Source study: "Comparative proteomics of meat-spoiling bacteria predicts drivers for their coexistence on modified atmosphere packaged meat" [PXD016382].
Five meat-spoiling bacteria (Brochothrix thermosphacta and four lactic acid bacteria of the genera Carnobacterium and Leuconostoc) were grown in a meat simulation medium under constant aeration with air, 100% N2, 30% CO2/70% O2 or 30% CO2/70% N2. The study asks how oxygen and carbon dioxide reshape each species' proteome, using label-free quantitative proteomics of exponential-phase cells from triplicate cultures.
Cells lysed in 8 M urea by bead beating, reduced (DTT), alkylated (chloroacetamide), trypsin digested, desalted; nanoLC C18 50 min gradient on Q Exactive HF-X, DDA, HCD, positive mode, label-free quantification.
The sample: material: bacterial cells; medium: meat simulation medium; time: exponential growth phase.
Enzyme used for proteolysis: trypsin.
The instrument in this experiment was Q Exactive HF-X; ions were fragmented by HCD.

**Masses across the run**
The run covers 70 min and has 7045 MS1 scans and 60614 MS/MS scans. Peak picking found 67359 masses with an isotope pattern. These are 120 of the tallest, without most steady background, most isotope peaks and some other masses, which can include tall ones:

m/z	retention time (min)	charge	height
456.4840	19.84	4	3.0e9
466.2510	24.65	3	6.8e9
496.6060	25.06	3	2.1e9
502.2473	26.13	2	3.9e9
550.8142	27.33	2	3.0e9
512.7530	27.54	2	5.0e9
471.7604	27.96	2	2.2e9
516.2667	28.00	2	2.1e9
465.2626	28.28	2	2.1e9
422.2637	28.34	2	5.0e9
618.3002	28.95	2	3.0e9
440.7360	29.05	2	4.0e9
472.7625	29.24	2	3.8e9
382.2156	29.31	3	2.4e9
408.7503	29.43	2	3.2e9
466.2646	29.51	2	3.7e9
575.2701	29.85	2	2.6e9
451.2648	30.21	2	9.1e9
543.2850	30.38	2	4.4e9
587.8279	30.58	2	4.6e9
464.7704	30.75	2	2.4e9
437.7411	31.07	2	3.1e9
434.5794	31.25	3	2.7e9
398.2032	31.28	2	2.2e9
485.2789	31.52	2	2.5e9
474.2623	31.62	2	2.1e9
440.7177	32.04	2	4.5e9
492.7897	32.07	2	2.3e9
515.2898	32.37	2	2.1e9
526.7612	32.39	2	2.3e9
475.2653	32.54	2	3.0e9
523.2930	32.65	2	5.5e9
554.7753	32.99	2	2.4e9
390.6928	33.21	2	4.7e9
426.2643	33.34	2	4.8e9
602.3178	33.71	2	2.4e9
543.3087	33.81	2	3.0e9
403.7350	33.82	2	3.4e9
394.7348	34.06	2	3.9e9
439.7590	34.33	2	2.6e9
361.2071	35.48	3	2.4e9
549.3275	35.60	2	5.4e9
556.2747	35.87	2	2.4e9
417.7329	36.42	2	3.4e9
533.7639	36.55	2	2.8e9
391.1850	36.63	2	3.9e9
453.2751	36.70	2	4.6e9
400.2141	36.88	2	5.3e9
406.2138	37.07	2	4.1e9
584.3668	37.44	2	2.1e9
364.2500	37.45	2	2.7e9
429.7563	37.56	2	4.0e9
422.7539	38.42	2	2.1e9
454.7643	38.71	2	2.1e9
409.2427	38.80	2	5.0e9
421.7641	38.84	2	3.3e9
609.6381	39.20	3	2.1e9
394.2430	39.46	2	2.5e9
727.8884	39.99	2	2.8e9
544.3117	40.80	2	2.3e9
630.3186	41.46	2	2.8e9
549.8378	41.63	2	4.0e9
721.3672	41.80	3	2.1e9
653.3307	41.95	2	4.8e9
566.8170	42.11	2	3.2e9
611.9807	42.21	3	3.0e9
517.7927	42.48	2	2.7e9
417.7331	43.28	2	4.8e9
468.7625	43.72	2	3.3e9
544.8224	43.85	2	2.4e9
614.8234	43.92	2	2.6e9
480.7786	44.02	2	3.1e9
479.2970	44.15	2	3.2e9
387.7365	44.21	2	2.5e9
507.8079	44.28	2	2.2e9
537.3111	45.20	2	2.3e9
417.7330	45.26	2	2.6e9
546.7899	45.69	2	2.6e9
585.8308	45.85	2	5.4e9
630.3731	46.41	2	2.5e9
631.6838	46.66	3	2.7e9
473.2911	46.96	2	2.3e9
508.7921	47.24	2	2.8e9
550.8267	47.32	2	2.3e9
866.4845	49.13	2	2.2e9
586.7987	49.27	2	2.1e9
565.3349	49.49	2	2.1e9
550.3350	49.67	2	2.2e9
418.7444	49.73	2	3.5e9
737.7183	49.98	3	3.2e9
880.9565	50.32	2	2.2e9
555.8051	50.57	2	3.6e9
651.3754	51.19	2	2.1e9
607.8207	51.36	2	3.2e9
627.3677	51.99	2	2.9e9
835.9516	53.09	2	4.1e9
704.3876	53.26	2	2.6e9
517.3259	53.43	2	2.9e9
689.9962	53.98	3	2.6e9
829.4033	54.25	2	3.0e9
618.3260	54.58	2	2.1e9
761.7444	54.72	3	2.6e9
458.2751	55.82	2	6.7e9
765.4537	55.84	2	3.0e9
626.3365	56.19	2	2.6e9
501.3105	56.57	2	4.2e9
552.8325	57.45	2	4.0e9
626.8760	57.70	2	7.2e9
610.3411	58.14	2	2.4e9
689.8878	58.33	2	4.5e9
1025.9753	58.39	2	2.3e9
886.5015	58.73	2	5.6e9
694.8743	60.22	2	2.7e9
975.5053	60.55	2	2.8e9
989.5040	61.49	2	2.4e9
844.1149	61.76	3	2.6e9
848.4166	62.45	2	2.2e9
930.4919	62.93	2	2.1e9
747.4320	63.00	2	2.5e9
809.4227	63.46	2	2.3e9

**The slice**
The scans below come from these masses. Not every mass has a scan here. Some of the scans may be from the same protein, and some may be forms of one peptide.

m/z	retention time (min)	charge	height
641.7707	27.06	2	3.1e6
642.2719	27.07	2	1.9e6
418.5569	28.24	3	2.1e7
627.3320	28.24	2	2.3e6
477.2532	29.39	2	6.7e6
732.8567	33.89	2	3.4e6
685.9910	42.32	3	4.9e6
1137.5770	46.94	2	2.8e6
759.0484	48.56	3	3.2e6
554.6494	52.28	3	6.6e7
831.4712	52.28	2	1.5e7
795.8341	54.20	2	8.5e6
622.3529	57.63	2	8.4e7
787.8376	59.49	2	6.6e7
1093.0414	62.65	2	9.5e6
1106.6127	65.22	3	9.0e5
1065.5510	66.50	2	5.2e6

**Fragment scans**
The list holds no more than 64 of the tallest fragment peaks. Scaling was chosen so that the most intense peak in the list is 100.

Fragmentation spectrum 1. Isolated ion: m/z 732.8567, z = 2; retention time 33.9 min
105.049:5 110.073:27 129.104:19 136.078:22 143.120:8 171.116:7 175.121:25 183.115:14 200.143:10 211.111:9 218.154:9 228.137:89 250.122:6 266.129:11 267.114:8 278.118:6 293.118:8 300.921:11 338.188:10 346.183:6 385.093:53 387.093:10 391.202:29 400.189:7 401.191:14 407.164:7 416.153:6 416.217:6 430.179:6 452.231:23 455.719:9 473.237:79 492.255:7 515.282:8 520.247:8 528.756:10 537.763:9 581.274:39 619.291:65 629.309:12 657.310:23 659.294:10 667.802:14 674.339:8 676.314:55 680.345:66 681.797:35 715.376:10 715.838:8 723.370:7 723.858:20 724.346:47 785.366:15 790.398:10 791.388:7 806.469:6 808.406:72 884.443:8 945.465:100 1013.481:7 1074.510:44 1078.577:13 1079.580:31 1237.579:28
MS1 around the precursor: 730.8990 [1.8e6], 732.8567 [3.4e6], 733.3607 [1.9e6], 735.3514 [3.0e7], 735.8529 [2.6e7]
Putative peptide: LNYEHQVENYR
How sure: 99%
Assignments: 175.12: y1, 338.19: y2, 452.23: y3, 581.27: y4, 680.35: y5, 808.41: y6, 945.47: y7, 473.24: y7^2+, 1074.51: y8, 537.76: y8^2+, 1237.58: y9, 619.29: y9^2+, 676.31: y10^2+, 228.14: b2, 391.20: b3, 520.25: b4, 657.31: b5, 785.37: b6, 884.44: b7, 1013.48: b8, 790.40: y6-H2O, 528.76: y8-H2O^2+, 667.80: y10-NH3^2+, 211.11: b2-NH3, 200.14: a2, 492.26: a4, 629.31: a5, 723.86: precursor-H2O^2+, 724.35: precursor-NH3^2+, 250.12: int NY-CO, 266.13: int HQ, 267.11: int EH, 278.12: int NY, 293.12: int YE, 407.16: int NYE, 430.18: int YEH, 110.07: imm H, 136.08: imm Y

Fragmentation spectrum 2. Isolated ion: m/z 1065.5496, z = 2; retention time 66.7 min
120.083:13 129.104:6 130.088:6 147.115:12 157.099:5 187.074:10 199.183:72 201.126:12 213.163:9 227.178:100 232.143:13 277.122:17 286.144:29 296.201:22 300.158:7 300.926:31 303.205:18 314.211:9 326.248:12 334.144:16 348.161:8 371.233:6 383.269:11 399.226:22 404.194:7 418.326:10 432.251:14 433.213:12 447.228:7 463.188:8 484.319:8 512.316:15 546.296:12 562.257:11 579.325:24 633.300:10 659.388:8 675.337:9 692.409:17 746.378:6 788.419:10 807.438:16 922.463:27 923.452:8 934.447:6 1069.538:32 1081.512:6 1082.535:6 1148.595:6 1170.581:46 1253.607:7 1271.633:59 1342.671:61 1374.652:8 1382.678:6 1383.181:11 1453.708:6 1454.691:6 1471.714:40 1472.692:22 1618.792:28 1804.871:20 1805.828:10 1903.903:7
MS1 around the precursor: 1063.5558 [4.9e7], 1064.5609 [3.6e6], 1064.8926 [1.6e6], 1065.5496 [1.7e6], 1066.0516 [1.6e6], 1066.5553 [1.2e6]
Putative peptide: IIVGEFEATTFDDLFEGVK
How sure: 99%
Assignments: 147.12: y1, 303.21: y3, 432.25: y4, 579.33: y5, 692.41: y6, 807.44: y7, 922.46: y8, 1069.54: y9, 1170.58: y10, 1271.63: y11, 1342.67: y12, 1471.71: y13, 1618.79: y14, 1804.87: y16, 1903.90: y17, 227.18: b2, 326.25: b3, 383.27: b4, 512.32: b5, 659.39: b6, 788.42: b7, 129.10: y1-H2O, 130.09: y1-NH3, 1253.61: y11-H2O, 1453.71: y13-H2O, 1454.69: y13-NH3, 199.18: a2, 484.32: a5, 157.10: int VG, 187.07: int GE, 213.16: int IV, 277.12: int EF, 286.14: int VGE, 334.14: int GEF, 348.16: int FEA, 399.23: int IVGE, 433.21: int VGEF, 447.23: int LFEG, 463.19: int GEFE, 120.08: imm F

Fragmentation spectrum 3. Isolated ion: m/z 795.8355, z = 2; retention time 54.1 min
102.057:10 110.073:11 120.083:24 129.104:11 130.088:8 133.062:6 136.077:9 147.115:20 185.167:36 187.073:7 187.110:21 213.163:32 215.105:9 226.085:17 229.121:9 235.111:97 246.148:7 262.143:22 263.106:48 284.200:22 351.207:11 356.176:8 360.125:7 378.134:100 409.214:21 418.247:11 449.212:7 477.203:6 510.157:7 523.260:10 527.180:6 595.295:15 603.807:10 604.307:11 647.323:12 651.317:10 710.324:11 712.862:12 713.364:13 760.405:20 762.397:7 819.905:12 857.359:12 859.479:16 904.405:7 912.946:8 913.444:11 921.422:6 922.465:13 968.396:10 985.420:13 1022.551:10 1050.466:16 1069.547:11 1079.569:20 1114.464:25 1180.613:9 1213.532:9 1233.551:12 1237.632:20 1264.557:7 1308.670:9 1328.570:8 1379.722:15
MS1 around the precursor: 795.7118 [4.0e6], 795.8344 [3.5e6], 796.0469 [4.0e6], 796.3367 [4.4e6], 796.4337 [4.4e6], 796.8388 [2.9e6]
Putative peptide: DFDVEQM(+15.99)DWFDK
How sure: 99%
Assignments: 147.12: y1, 262.14: y2, 409.21: y3, 595.30: y4, 710.32: y5, 857.36: y6, 985.42: y7, 1114.46: y8, 1213.53: y9, 1328.57: y10, 263.11: b2, 378.13: b3, 477.20: b4, 129.10: y1-H2O, 130.09: y1-NH3, 921.42: y7-CH4SO, 968.40: y7-NH3, 1050.47: y8-CH4SO, 1264.56: y10-CH4SO, 360.13: b3-H2O, 235.11: a2, 187.11: int DV-CO, 215.11: int DV, 229.12: int VE, 102.06: imm E, 120.08: imm F
Another precursor seems to contribute: IVAAGTGYVLNDGSVR [z=2] - 213.16: b2, 284.20: b3, 418.25: y4, 647.32: y6, 760.41: y7, 859.48: y8, 1180.61: y11, 1237.63: y12, 1308.67: y13

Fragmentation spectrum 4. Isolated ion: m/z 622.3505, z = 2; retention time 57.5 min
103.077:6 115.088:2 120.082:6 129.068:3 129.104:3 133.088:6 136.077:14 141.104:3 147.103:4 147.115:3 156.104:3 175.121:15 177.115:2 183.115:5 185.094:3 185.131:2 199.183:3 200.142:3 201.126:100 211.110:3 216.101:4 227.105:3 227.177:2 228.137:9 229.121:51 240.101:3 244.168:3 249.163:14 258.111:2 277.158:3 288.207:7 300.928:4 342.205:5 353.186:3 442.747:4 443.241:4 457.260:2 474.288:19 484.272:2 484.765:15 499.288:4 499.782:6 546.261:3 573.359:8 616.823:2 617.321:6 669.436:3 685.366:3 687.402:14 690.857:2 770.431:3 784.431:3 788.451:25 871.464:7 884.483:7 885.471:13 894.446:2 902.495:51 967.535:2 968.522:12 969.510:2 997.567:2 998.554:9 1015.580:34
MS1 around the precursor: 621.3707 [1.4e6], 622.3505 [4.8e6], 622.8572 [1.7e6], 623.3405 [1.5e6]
Putative peptide: DILNTNVWLR
How sure: 99%
Assignments: 175.12: y1, 288.21: y2, 474.29: y3, 573.36: y4, 687.40: y5, 788.45: y6, 902.50: y7, 1015.58: y8, 229.12: b2, 342.21: b3, 457.26: y3-NH3, 884.48: y7-H2O, 885.47: y7-NH3, 442.75: y7-H2O^2+, 443.24: y7-NH3^2+, 997.57: y8-H2O, 998.55: y8-NH3, 499.29: y8-H2O^2+, 499.78: y8-NH3^2+, 211.11: b2-H2O, 201.13: a2, 199.18: int IL-CO, 200.14: int LN-CO, 216.10: int NT, 227.18: int IL, 228.14: int LN

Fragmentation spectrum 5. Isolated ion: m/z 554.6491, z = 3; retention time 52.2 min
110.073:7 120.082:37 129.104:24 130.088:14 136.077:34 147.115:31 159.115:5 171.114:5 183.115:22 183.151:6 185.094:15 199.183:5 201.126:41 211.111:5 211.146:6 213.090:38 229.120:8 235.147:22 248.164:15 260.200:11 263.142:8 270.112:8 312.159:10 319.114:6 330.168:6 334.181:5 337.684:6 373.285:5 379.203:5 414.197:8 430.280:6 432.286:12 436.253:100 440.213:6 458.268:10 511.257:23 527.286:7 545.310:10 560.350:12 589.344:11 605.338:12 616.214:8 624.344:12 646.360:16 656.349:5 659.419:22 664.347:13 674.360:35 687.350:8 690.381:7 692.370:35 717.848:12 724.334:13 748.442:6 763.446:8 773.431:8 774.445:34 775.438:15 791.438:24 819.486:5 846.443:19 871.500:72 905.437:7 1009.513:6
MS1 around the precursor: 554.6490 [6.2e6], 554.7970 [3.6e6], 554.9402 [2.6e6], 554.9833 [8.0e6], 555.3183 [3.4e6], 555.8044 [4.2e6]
Putative peptide: KSELFSVPDVQAITK
How sure: 99%
Assignments: 147.12: y1, 248.16: y2, 432.29: y4, 560.35: y5, 659.42: y6, 774.45: y7, 871.50: y8, 436.25: y8^2+, 458.27: b4, 605.34: b5, 692.37: b6, 791.44: b7, 129.10: y1-H2O, 130.09: y1-NH3, 674.36: b6-H2O, 337.68: b6-H2O^2+, 773.43: b7-H2O, 763.45: a7, 185.09: int PD-CO, 213.09: int PD, 312.16: int VPD, 330.17: int SEL, 334.18: int FSV, 511.26: int PDVQA, 624.34: int PDVQAI, 120.08: imm F

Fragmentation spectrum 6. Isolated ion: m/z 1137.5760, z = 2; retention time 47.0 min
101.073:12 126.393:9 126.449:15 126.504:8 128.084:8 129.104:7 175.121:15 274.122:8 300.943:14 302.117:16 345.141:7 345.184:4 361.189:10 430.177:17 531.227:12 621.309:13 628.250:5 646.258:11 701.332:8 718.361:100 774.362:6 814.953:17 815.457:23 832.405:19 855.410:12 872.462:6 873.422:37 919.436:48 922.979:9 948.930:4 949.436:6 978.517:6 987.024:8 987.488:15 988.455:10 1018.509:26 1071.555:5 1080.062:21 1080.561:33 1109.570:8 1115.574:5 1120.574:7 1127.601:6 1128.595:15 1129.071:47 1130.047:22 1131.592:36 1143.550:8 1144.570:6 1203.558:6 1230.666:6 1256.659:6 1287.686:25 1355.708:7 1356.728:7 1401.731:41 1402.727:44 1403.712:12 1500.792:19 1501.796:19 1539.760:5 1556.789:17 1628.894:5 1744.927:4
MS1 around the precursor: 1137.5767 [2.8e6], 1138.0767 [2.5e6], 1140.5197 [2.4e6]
Putative peptide: DWQTDKVNGVLVSNPPYGER
How sure: 99%
Assignments: 175.12: y1, 361.19: y3, 621.31: y5, 718.36: y6, 832.41: y7, 919.44: y8, 1018.51: y9, 1131.59: y10, 1230.67: y11, 1287.69: y12, 1401.73: y13, 1500.79: y14, 1628.89: y15, 814.95: y15^2+, 872.46: y16^2+, 987.02: y18^2+, 1080.06: y19^2+, 302.12: b2, 430.18: b3, 531.23: b4, 646.26: b5, 873.42: b7, 1143.55: b10, 1355.71: b12, 1556.79: b14, 701.33: y6-NH3, 978.52: y18-NH3^2+, 1071.56: y19-NH3^2+, 628.25: b5-H2O, 855.41: b7-H2O, 1539.76: b14-NH3, 274.12: a2, 1129.07: precursor-NH3^2+, 345.18: int TDK, 101.07: imm Q, 815.46: y15^2+ isotope, 1080.56: y19^2+ isotope, 1402.73: y13 isotope, 1501.80: y14 isotope

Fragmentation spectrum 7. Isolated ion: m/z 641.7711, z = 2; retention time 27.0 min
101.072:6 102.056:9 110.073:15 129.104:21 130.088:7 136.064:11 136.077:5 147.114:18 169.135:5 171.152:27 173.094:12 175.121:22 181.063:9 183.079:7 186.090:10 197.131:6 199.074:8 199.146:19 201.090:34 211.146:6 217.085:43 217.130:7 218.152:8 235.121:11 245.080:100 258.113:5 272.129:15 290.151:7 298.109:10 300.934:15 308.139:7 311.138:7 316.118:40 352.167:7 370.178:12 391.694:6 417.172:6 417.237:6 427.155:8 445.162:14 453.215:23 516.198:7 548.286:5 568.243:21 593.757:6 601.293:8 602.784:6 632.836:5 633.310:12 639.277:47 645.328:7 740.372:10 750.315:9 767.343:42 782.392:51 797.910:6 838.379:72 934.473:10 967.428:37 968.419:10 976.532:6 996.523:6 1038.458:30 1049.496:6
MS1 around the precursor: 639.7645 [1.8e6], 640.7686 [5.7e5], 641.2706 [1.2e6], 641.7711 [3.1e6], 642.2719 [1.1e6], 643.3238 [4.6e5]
Putative peptide: DEAEAQADYDR
How sure: 99%
Assignments: 175.12: y1, 290.15: y2, 453.22: y3, 568.24: y4, 639.28: y5, 767.34: y6, 838.38: y7, 967.43: y8, 1038.46: y9, 245.08: b2, 316.12: b3, 445.16: b4, 516.20: b5, 311.14: y5-H2O^2+, 750.32: y6-NH3, 298.11: b3-H2O, 427.16: b4-H2O, 217.09: a2, 173.09: int EA-CO, 183.08: int EA-H2O, 201.09: int EA, 272.13: int AEA, 101.07: imm Q, 102.06: imm E, 136.08: imm Y

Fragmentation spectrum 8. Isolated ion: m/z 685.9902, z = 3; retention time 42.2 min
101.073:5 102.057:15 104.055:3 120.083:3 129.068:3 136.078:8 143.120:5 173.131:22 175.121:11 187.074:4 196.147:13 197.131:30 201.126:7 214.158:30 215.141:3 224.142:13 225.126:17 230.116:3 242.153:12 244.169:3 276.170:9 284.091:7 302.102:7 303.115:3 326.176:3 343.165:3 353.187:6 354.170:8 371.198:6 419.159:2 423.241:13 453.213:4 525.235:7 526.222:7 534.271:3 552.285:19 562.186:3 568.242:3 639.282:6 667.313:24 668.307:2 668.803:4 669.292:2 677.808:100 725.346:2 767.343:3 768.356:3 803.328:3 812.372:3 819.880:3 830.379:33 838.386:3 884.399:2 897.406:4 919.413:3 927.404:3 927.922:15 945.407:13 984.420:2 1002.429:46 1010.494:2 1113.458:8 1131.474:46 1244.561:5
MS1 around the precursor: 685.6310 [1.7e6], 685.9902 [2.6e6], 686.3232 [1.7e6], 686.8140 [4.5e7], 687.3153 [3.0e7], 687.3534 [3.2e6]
Putative peptide: SLSETVRDEAEAQADYDR as its M+1 isotope
How sure: 90%
Assignments: 175.12: y1, 453.21: y3, 568.24: y4, 639.28: y5, 767.34: y6, 838.39: y7, 819.88: y14^2+, 884.40: y15^2+, 927.92: y16^2+, 201.13: b2, 919.41: y16-NH3^2+, 173.13: a2, 101.07: imm Q, 102.06: imm E, 136.08: imm Y

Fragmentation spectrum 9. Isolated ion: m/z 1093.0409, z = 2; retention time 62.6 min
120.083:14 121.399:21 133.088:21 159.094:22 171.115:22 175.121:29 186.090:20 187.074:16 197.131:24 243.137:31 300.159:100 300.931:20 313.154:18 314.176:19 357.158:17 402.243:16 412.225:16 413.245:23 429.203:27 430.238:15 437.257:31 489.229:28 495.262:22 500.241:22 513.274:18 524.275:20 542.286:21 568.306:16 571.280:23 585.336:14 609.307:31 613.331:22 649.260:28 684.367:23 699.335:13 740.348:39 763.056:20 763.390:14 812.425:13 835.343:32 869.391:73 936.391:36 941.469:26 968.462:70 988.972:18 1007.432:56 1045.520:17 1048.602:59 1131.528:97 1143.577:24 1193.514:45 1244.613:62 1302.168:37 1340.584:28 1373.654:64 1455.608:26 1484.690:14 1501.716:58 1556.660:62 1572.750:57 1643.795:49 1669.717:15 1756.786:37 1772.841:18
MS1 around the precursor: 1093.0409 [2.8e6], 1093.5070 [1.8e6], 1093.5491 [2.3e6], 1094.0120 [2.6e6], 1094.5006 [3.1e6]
Putative peptide: LGELEAAQELYVEMGDVYR
How sure: 99%
Assignments: 175.12: y1, 437.26: y3, 609.31: y5, 740.35: y6, 869.39: y7, 968.46: y8, 1131.53: y9, 1244.61: y10, 1373.65: y11, 1501.72: y12, 1572.75: y13, 1643.80: y14, 1772.84: y15, 171.12: b2, 300.16: b3, 413.25: b4, 542.29: b5, 613.33: b6, 684.37: b7, 812.43: b8, 941.47: b9, 1484.69: y12-NH3, 524.28: b5-H2O, 585.34: a6, 187.07: int GE, 243.14: int EL, 314.18: int LEA, 429.20: int GELE

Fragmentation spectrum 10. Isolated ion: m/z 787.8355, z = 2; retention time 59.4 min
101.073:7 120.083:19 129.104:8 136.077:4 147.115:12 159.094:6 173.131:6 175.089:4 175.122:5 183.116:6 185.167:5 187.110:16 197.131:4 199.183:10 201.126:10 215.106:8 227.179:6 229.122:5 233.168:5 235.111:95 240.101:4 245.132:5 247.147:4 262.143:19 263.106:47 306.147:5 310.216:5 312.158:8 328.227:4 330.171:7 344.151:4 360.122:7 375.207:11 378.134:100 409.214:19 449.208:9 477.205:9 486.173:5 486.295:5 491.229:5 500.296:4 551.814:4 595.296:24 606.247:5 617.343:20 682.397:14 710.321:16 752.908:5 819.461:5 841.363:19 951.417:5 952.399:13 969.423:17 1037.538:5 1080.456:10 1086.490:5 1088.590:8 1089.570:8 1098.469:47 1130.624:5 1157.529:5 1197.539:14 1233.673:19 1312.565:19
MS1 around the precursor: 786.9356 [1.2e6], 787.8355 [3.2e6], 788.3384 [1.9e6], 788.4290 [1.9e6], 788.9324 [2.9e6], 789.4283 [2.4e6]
Against scan 3, this peptide measures about 16.00 Da lighter. The peaks in common include that scan's b2, b3, b4, y1, y2, y3, y4 and y5. Moved by the same mass: scan 3's y6 to 841.36, y7 to 969.42, y8 to 1098.47, y9 to 1197.54, y10 to 1312.57.
Putative peptide: DFDVEQMDWFDK
How sure: 99%
Assignments: 147.12: y1, 262.14: y2, 409.21: y3, 595.30: y4, 710.32: y5, 841.36: y6, 969.42: y7, 1098.47: y8, 1197.54: y9, 1312.57: y10, 263.11: b2, 378.13: b3, 477.21: b4, 606.25: b5, 129.10: y1-H2O, 951.42: y7-H2O, 952.40: y7-NH3, 1080.46: y8-H2O, 360.12: b3-H2O, 235.11: a2, 449.21: a4, 187.11: int DV-CO, 201.13: int VE-CO, 215.11: int DV, 229.12: int VE, 344.15: int DVE, 101.07: imm Q, 120.08: imm F, 159.09: imm W

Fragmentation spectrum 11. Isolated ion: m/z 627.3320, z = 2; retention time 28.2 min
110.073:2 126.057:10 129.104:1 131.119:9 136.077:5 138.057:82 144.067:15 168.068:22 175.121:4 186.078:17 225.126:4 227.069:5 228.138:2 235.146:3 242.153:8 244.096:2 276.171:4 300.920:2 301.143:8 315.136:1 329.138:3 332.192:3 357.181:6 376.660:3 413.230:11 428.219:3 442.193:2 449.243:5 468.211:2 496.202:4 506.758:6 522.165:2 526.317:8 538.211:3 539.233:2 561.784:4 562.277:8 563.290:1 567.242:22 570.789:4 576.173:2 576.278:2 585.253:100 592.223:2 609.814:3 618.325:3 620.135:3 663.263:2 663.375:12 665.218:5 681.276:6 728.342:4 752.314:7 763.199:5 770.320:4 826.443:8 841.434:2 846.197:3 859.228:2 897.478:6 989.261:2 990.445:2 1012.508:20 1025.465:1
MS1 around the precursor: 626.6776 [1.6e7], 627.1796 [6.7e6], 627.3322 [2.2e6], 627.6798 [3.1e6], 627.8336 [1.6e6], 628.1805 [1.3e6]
Putative peptide: LQDAYHIHTR
How sure: 99%
Assignments: 175.12: y1, 276.17: y2, 413.23: y3, 526.32: y4, 663.38: y5, 332.19: y5^2+, 826.44: y6, 897.48: y7, 449.24: y7^2+, 1012.51: y8, 506.76: y8^2+, 570.79: y9^2+, 242.15: b2, 357.18: b3, 428.22: b4, 728.34: b6, 841.43: b7, 561.78: y9-H2O^2+, 562.28: y9-NH3^2+, 225.13: b2-NH3, 618.33: precursor-H2O^2+, 315.14: int QDA, 110.07: imm H, 136.08: imm Y

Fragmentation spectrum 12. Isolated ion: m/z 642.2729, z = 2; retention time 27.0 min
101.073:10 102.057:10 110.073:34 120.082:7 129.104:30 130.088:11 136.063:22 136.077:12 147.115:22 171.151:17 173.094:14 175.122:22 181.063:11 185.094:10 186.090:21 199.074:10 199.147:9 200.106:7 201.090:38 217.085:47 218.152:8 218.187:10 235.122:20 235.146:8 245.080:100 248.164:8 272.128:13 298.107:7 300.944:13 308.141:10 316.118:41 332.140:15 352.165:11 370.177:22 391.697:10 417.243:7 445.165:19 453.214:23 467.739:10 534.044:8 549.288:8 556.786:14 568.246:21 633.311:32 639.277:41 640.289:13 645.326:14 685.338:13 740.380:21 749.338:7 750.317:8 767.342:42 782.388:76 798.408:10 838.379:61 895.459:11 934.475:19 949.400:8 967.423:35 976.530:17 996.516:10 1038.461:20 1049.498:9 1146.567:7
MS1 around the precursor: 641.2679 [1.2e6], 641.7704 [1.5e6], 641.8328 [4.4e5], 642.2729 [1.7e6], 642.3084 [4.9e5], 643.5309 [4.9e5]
Putative peptide: DEAEAQADYDR as its M+1 isotope
How sure: 99%
Assignments: 175.12: y1, 453.21: y3, 568.25: y4, 639.28: y5, 767.34: y6, 838.38: y7, 967.42: y8, 1038.46: y9, 245.08: b2, 316.12: b3, 445.17: b4, 749.34: y6-H2O, 750.32: y6-NH3, 298.11: b3-H2O, 217.09: a2, 173.09: int EA-CO, 200.11: int AQ, 201.09: int EA, 272.13: int AEA, 101.07: imm Q, 102.06: imm E, 136.08: imm Y

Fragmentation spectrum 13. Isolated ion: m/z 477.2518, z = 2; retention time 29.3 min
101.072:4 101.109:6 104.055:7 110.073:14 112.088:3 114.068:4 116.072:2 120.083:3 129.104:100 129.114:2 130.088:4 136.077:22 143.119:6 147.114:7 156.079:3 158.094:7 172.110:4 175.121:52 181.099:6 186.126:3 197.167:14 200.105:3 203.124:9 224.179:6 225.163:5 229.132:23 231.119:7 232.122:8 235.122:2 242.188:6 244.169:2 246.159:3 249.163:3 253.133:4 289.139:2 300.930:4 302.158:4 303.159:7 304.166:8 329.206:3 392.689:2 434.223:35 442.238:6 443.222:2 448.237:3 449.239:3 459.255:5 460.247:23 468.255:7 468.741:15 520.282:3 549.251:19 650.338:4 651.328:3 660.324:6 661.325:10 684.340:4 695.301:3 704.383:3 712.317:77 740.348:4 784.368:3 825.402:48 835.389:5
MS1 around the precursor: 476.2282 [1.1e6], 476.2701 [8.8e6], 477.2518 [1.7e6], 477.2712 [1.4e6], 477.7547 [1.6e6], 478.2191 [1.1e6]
Putative peptide: KLYN(+0.98)GAMR
How sure: 99%
Assignments: 175.12: y1, 434.22: y4, 549.25: y5, 712.32: y6, 825.40: y7, 242.19: b2, 520.28: b4, 158.09: y1-NH3, 289.14: y2-NH3, 224.18: b2-H2O, 225.16: b2-NH3, 101.11: a1, 468.74: precursor-NH3^2+, 104.06: imm M, 112.09: imm R-NH3, 129.11: imm R, 136.08: imm Y

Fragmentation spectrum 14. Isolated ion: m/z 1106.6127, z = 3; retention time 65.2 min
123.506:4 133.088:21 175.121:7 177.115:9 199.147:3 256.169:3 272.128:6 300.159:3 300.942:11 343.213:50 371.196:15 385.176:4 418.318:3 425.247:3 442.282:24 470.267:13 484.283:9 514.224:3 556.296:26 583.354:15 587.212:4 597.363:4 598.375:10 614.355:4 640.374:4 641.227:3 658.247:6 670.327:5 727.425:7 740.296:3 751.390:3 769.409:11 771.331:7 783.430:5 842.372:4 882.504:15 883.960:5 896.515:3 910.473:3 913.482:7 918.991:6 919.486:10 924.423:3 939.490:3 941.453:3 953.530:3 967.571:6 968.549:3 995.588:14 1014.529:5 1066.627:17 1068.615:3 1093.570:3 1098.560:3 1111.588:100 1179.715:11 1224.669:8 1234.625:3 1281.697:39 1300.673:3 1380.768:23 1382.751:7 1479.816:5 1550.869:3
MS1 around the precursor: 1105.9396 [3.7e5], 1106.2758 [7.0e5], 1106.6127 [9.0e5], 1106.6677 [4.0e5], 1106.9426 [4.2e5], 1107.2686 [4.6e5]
Putative peptide: not identified

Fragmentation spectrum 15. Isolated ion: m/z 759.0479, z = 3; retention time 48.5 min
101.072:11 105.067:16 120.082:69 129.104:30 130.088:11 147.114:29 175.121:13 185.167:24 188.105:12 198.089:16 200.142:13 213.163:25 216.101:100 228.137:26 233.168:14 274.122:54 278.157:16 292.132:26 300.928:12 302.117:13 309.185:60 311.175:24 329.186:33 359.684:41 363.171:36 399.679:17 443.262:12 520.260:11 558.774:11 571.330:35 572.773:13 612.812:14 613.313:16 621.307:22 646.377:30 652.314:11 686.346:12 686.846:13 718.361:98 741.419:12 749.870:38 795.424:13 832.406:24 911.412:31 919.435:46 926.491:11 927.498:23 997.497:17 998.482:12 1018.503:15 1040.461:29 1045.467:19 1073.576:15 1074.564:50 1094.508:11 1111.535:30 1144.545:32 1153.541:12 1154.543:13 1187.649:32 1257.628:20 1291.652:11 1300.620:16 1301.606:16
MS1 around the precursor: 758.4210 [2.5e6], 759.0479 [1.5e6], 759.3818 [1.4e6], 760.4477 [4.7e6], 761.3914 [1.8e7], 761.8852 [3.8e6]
Against scan 6, the neutral mass is about 0.98 Da heavier. The peaks in common include that scan's b2, y1, y5, y6, y7, y8 and y9. Shifted by that mass: that scan's b10 to 1144.55.
Putative peptide: DWQTDKVN(+0.98)GVLVSNPPYGER
How sure: 80%
Assignments: 175.12: y1, 621.31: y5, 718.36: y6, 359.68: y6^2+, 832.41: y7, 919.44: y8, 1018.50: y9, 302.12: b2, 1045.47: b9, 1144.55: b10, 572.77: b10^2+, 1257.63: b11, 274.12: a2, 101.07: imm Q

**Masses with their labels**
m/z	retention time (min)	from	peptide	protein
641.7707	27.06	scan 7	DEAEAQADYDR	Class I SAM-dependent RNA methyltransferase (A0A9Q3SYB4)
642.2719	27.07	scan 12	DEAEAQADYDR as its M+1 isotope	Class I SAM-dependent RNA methyltransferase (A0A9Q3SYB4)
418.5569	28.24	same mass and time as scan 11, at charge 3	LQDAYHIHTR	Class I SAM-dependent RNA methyltransferase (A0A9Q3SYB4)
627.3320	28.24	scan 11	LQDAYHIHTR	Class I SAM-dependent RNA methyltransferase (A0A9Q3SYB4)
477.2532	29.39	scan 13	KLYN(+0.98)GAMR	Class I SAM-dependent RNA methyltransferase (A0A9Q3SYB4)
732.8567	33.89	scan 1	LNYEHQVENYR	Class I SAM-dependent RNA methyltransferase (A0A9Q3SYB4)
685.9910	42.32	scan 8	SLSETVRDEAEAQADYDR as its M+1 isotope	Class I SAM-dependent RNA methyltransferase (A0A9Q3SYB4)
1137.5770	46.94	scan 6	DWQTDKVNGVLVSNPPYGER	Class I SAM-dependent RNA methyltransferase (A0A9Q3SYB4)
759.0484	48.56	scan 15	DWQTDKVN(+0.98)GVLVSNPPYGER (uncertain)	Class I SAM-dependent RNA methyltransferase (A0A9Q3SYB4), if the peptide is right
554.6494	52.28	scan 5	KSELFSVPDVQAITK	Class I SAM-dependent RNA methyltransferase (A0A9Q3SYB4)
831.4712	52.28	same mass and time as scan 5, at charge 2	KSELFSVPDVQAITK	Class I SAM-dependent RNA methyltransferase (A0A9Q3SYB4)
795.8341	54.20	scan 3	DFDVEQM(+15.99)DWFDK	Class I SAM-dependent RNA methyltransferase (A0A9Q3SYB4)
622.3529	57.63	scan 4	DILNTNVWLR	Class I SAM-dependent RNA methyltransferase (A0A9Q3SYB4)
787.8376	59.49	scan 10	DFDVEQMDWFDK	Class I SAM-dependent RNA methyltransferase (A0A9Q3SYB4)
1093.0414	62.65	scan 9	LGELEAAQELYVEMGDVYR	Class I SAM-dependent RNA methyltransferase (A0A9Q3SYB4)
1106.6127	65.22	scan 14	unlabelled	-
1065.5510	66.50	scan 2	IIVGEFEATTFDDLFEGVK	Class I SAM-dependent RNA methyltransferase (A0A9Q3SYB4)

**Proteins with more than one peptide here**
- Scans 1, 2, 3, 4, 5, 6, 7, 8, 9, 10, 11, 12 and 13: 11 peptides of Class I SAM-dependent RNA methyltransferase (C122C_0546, A0A9Q3SYB4). These scans cover residues 26-36, 45-54, 61-79, 101-115, 122-131, 223-252, 291-329 and 358-365 of its 377 residues. Scan 15 may belong here too.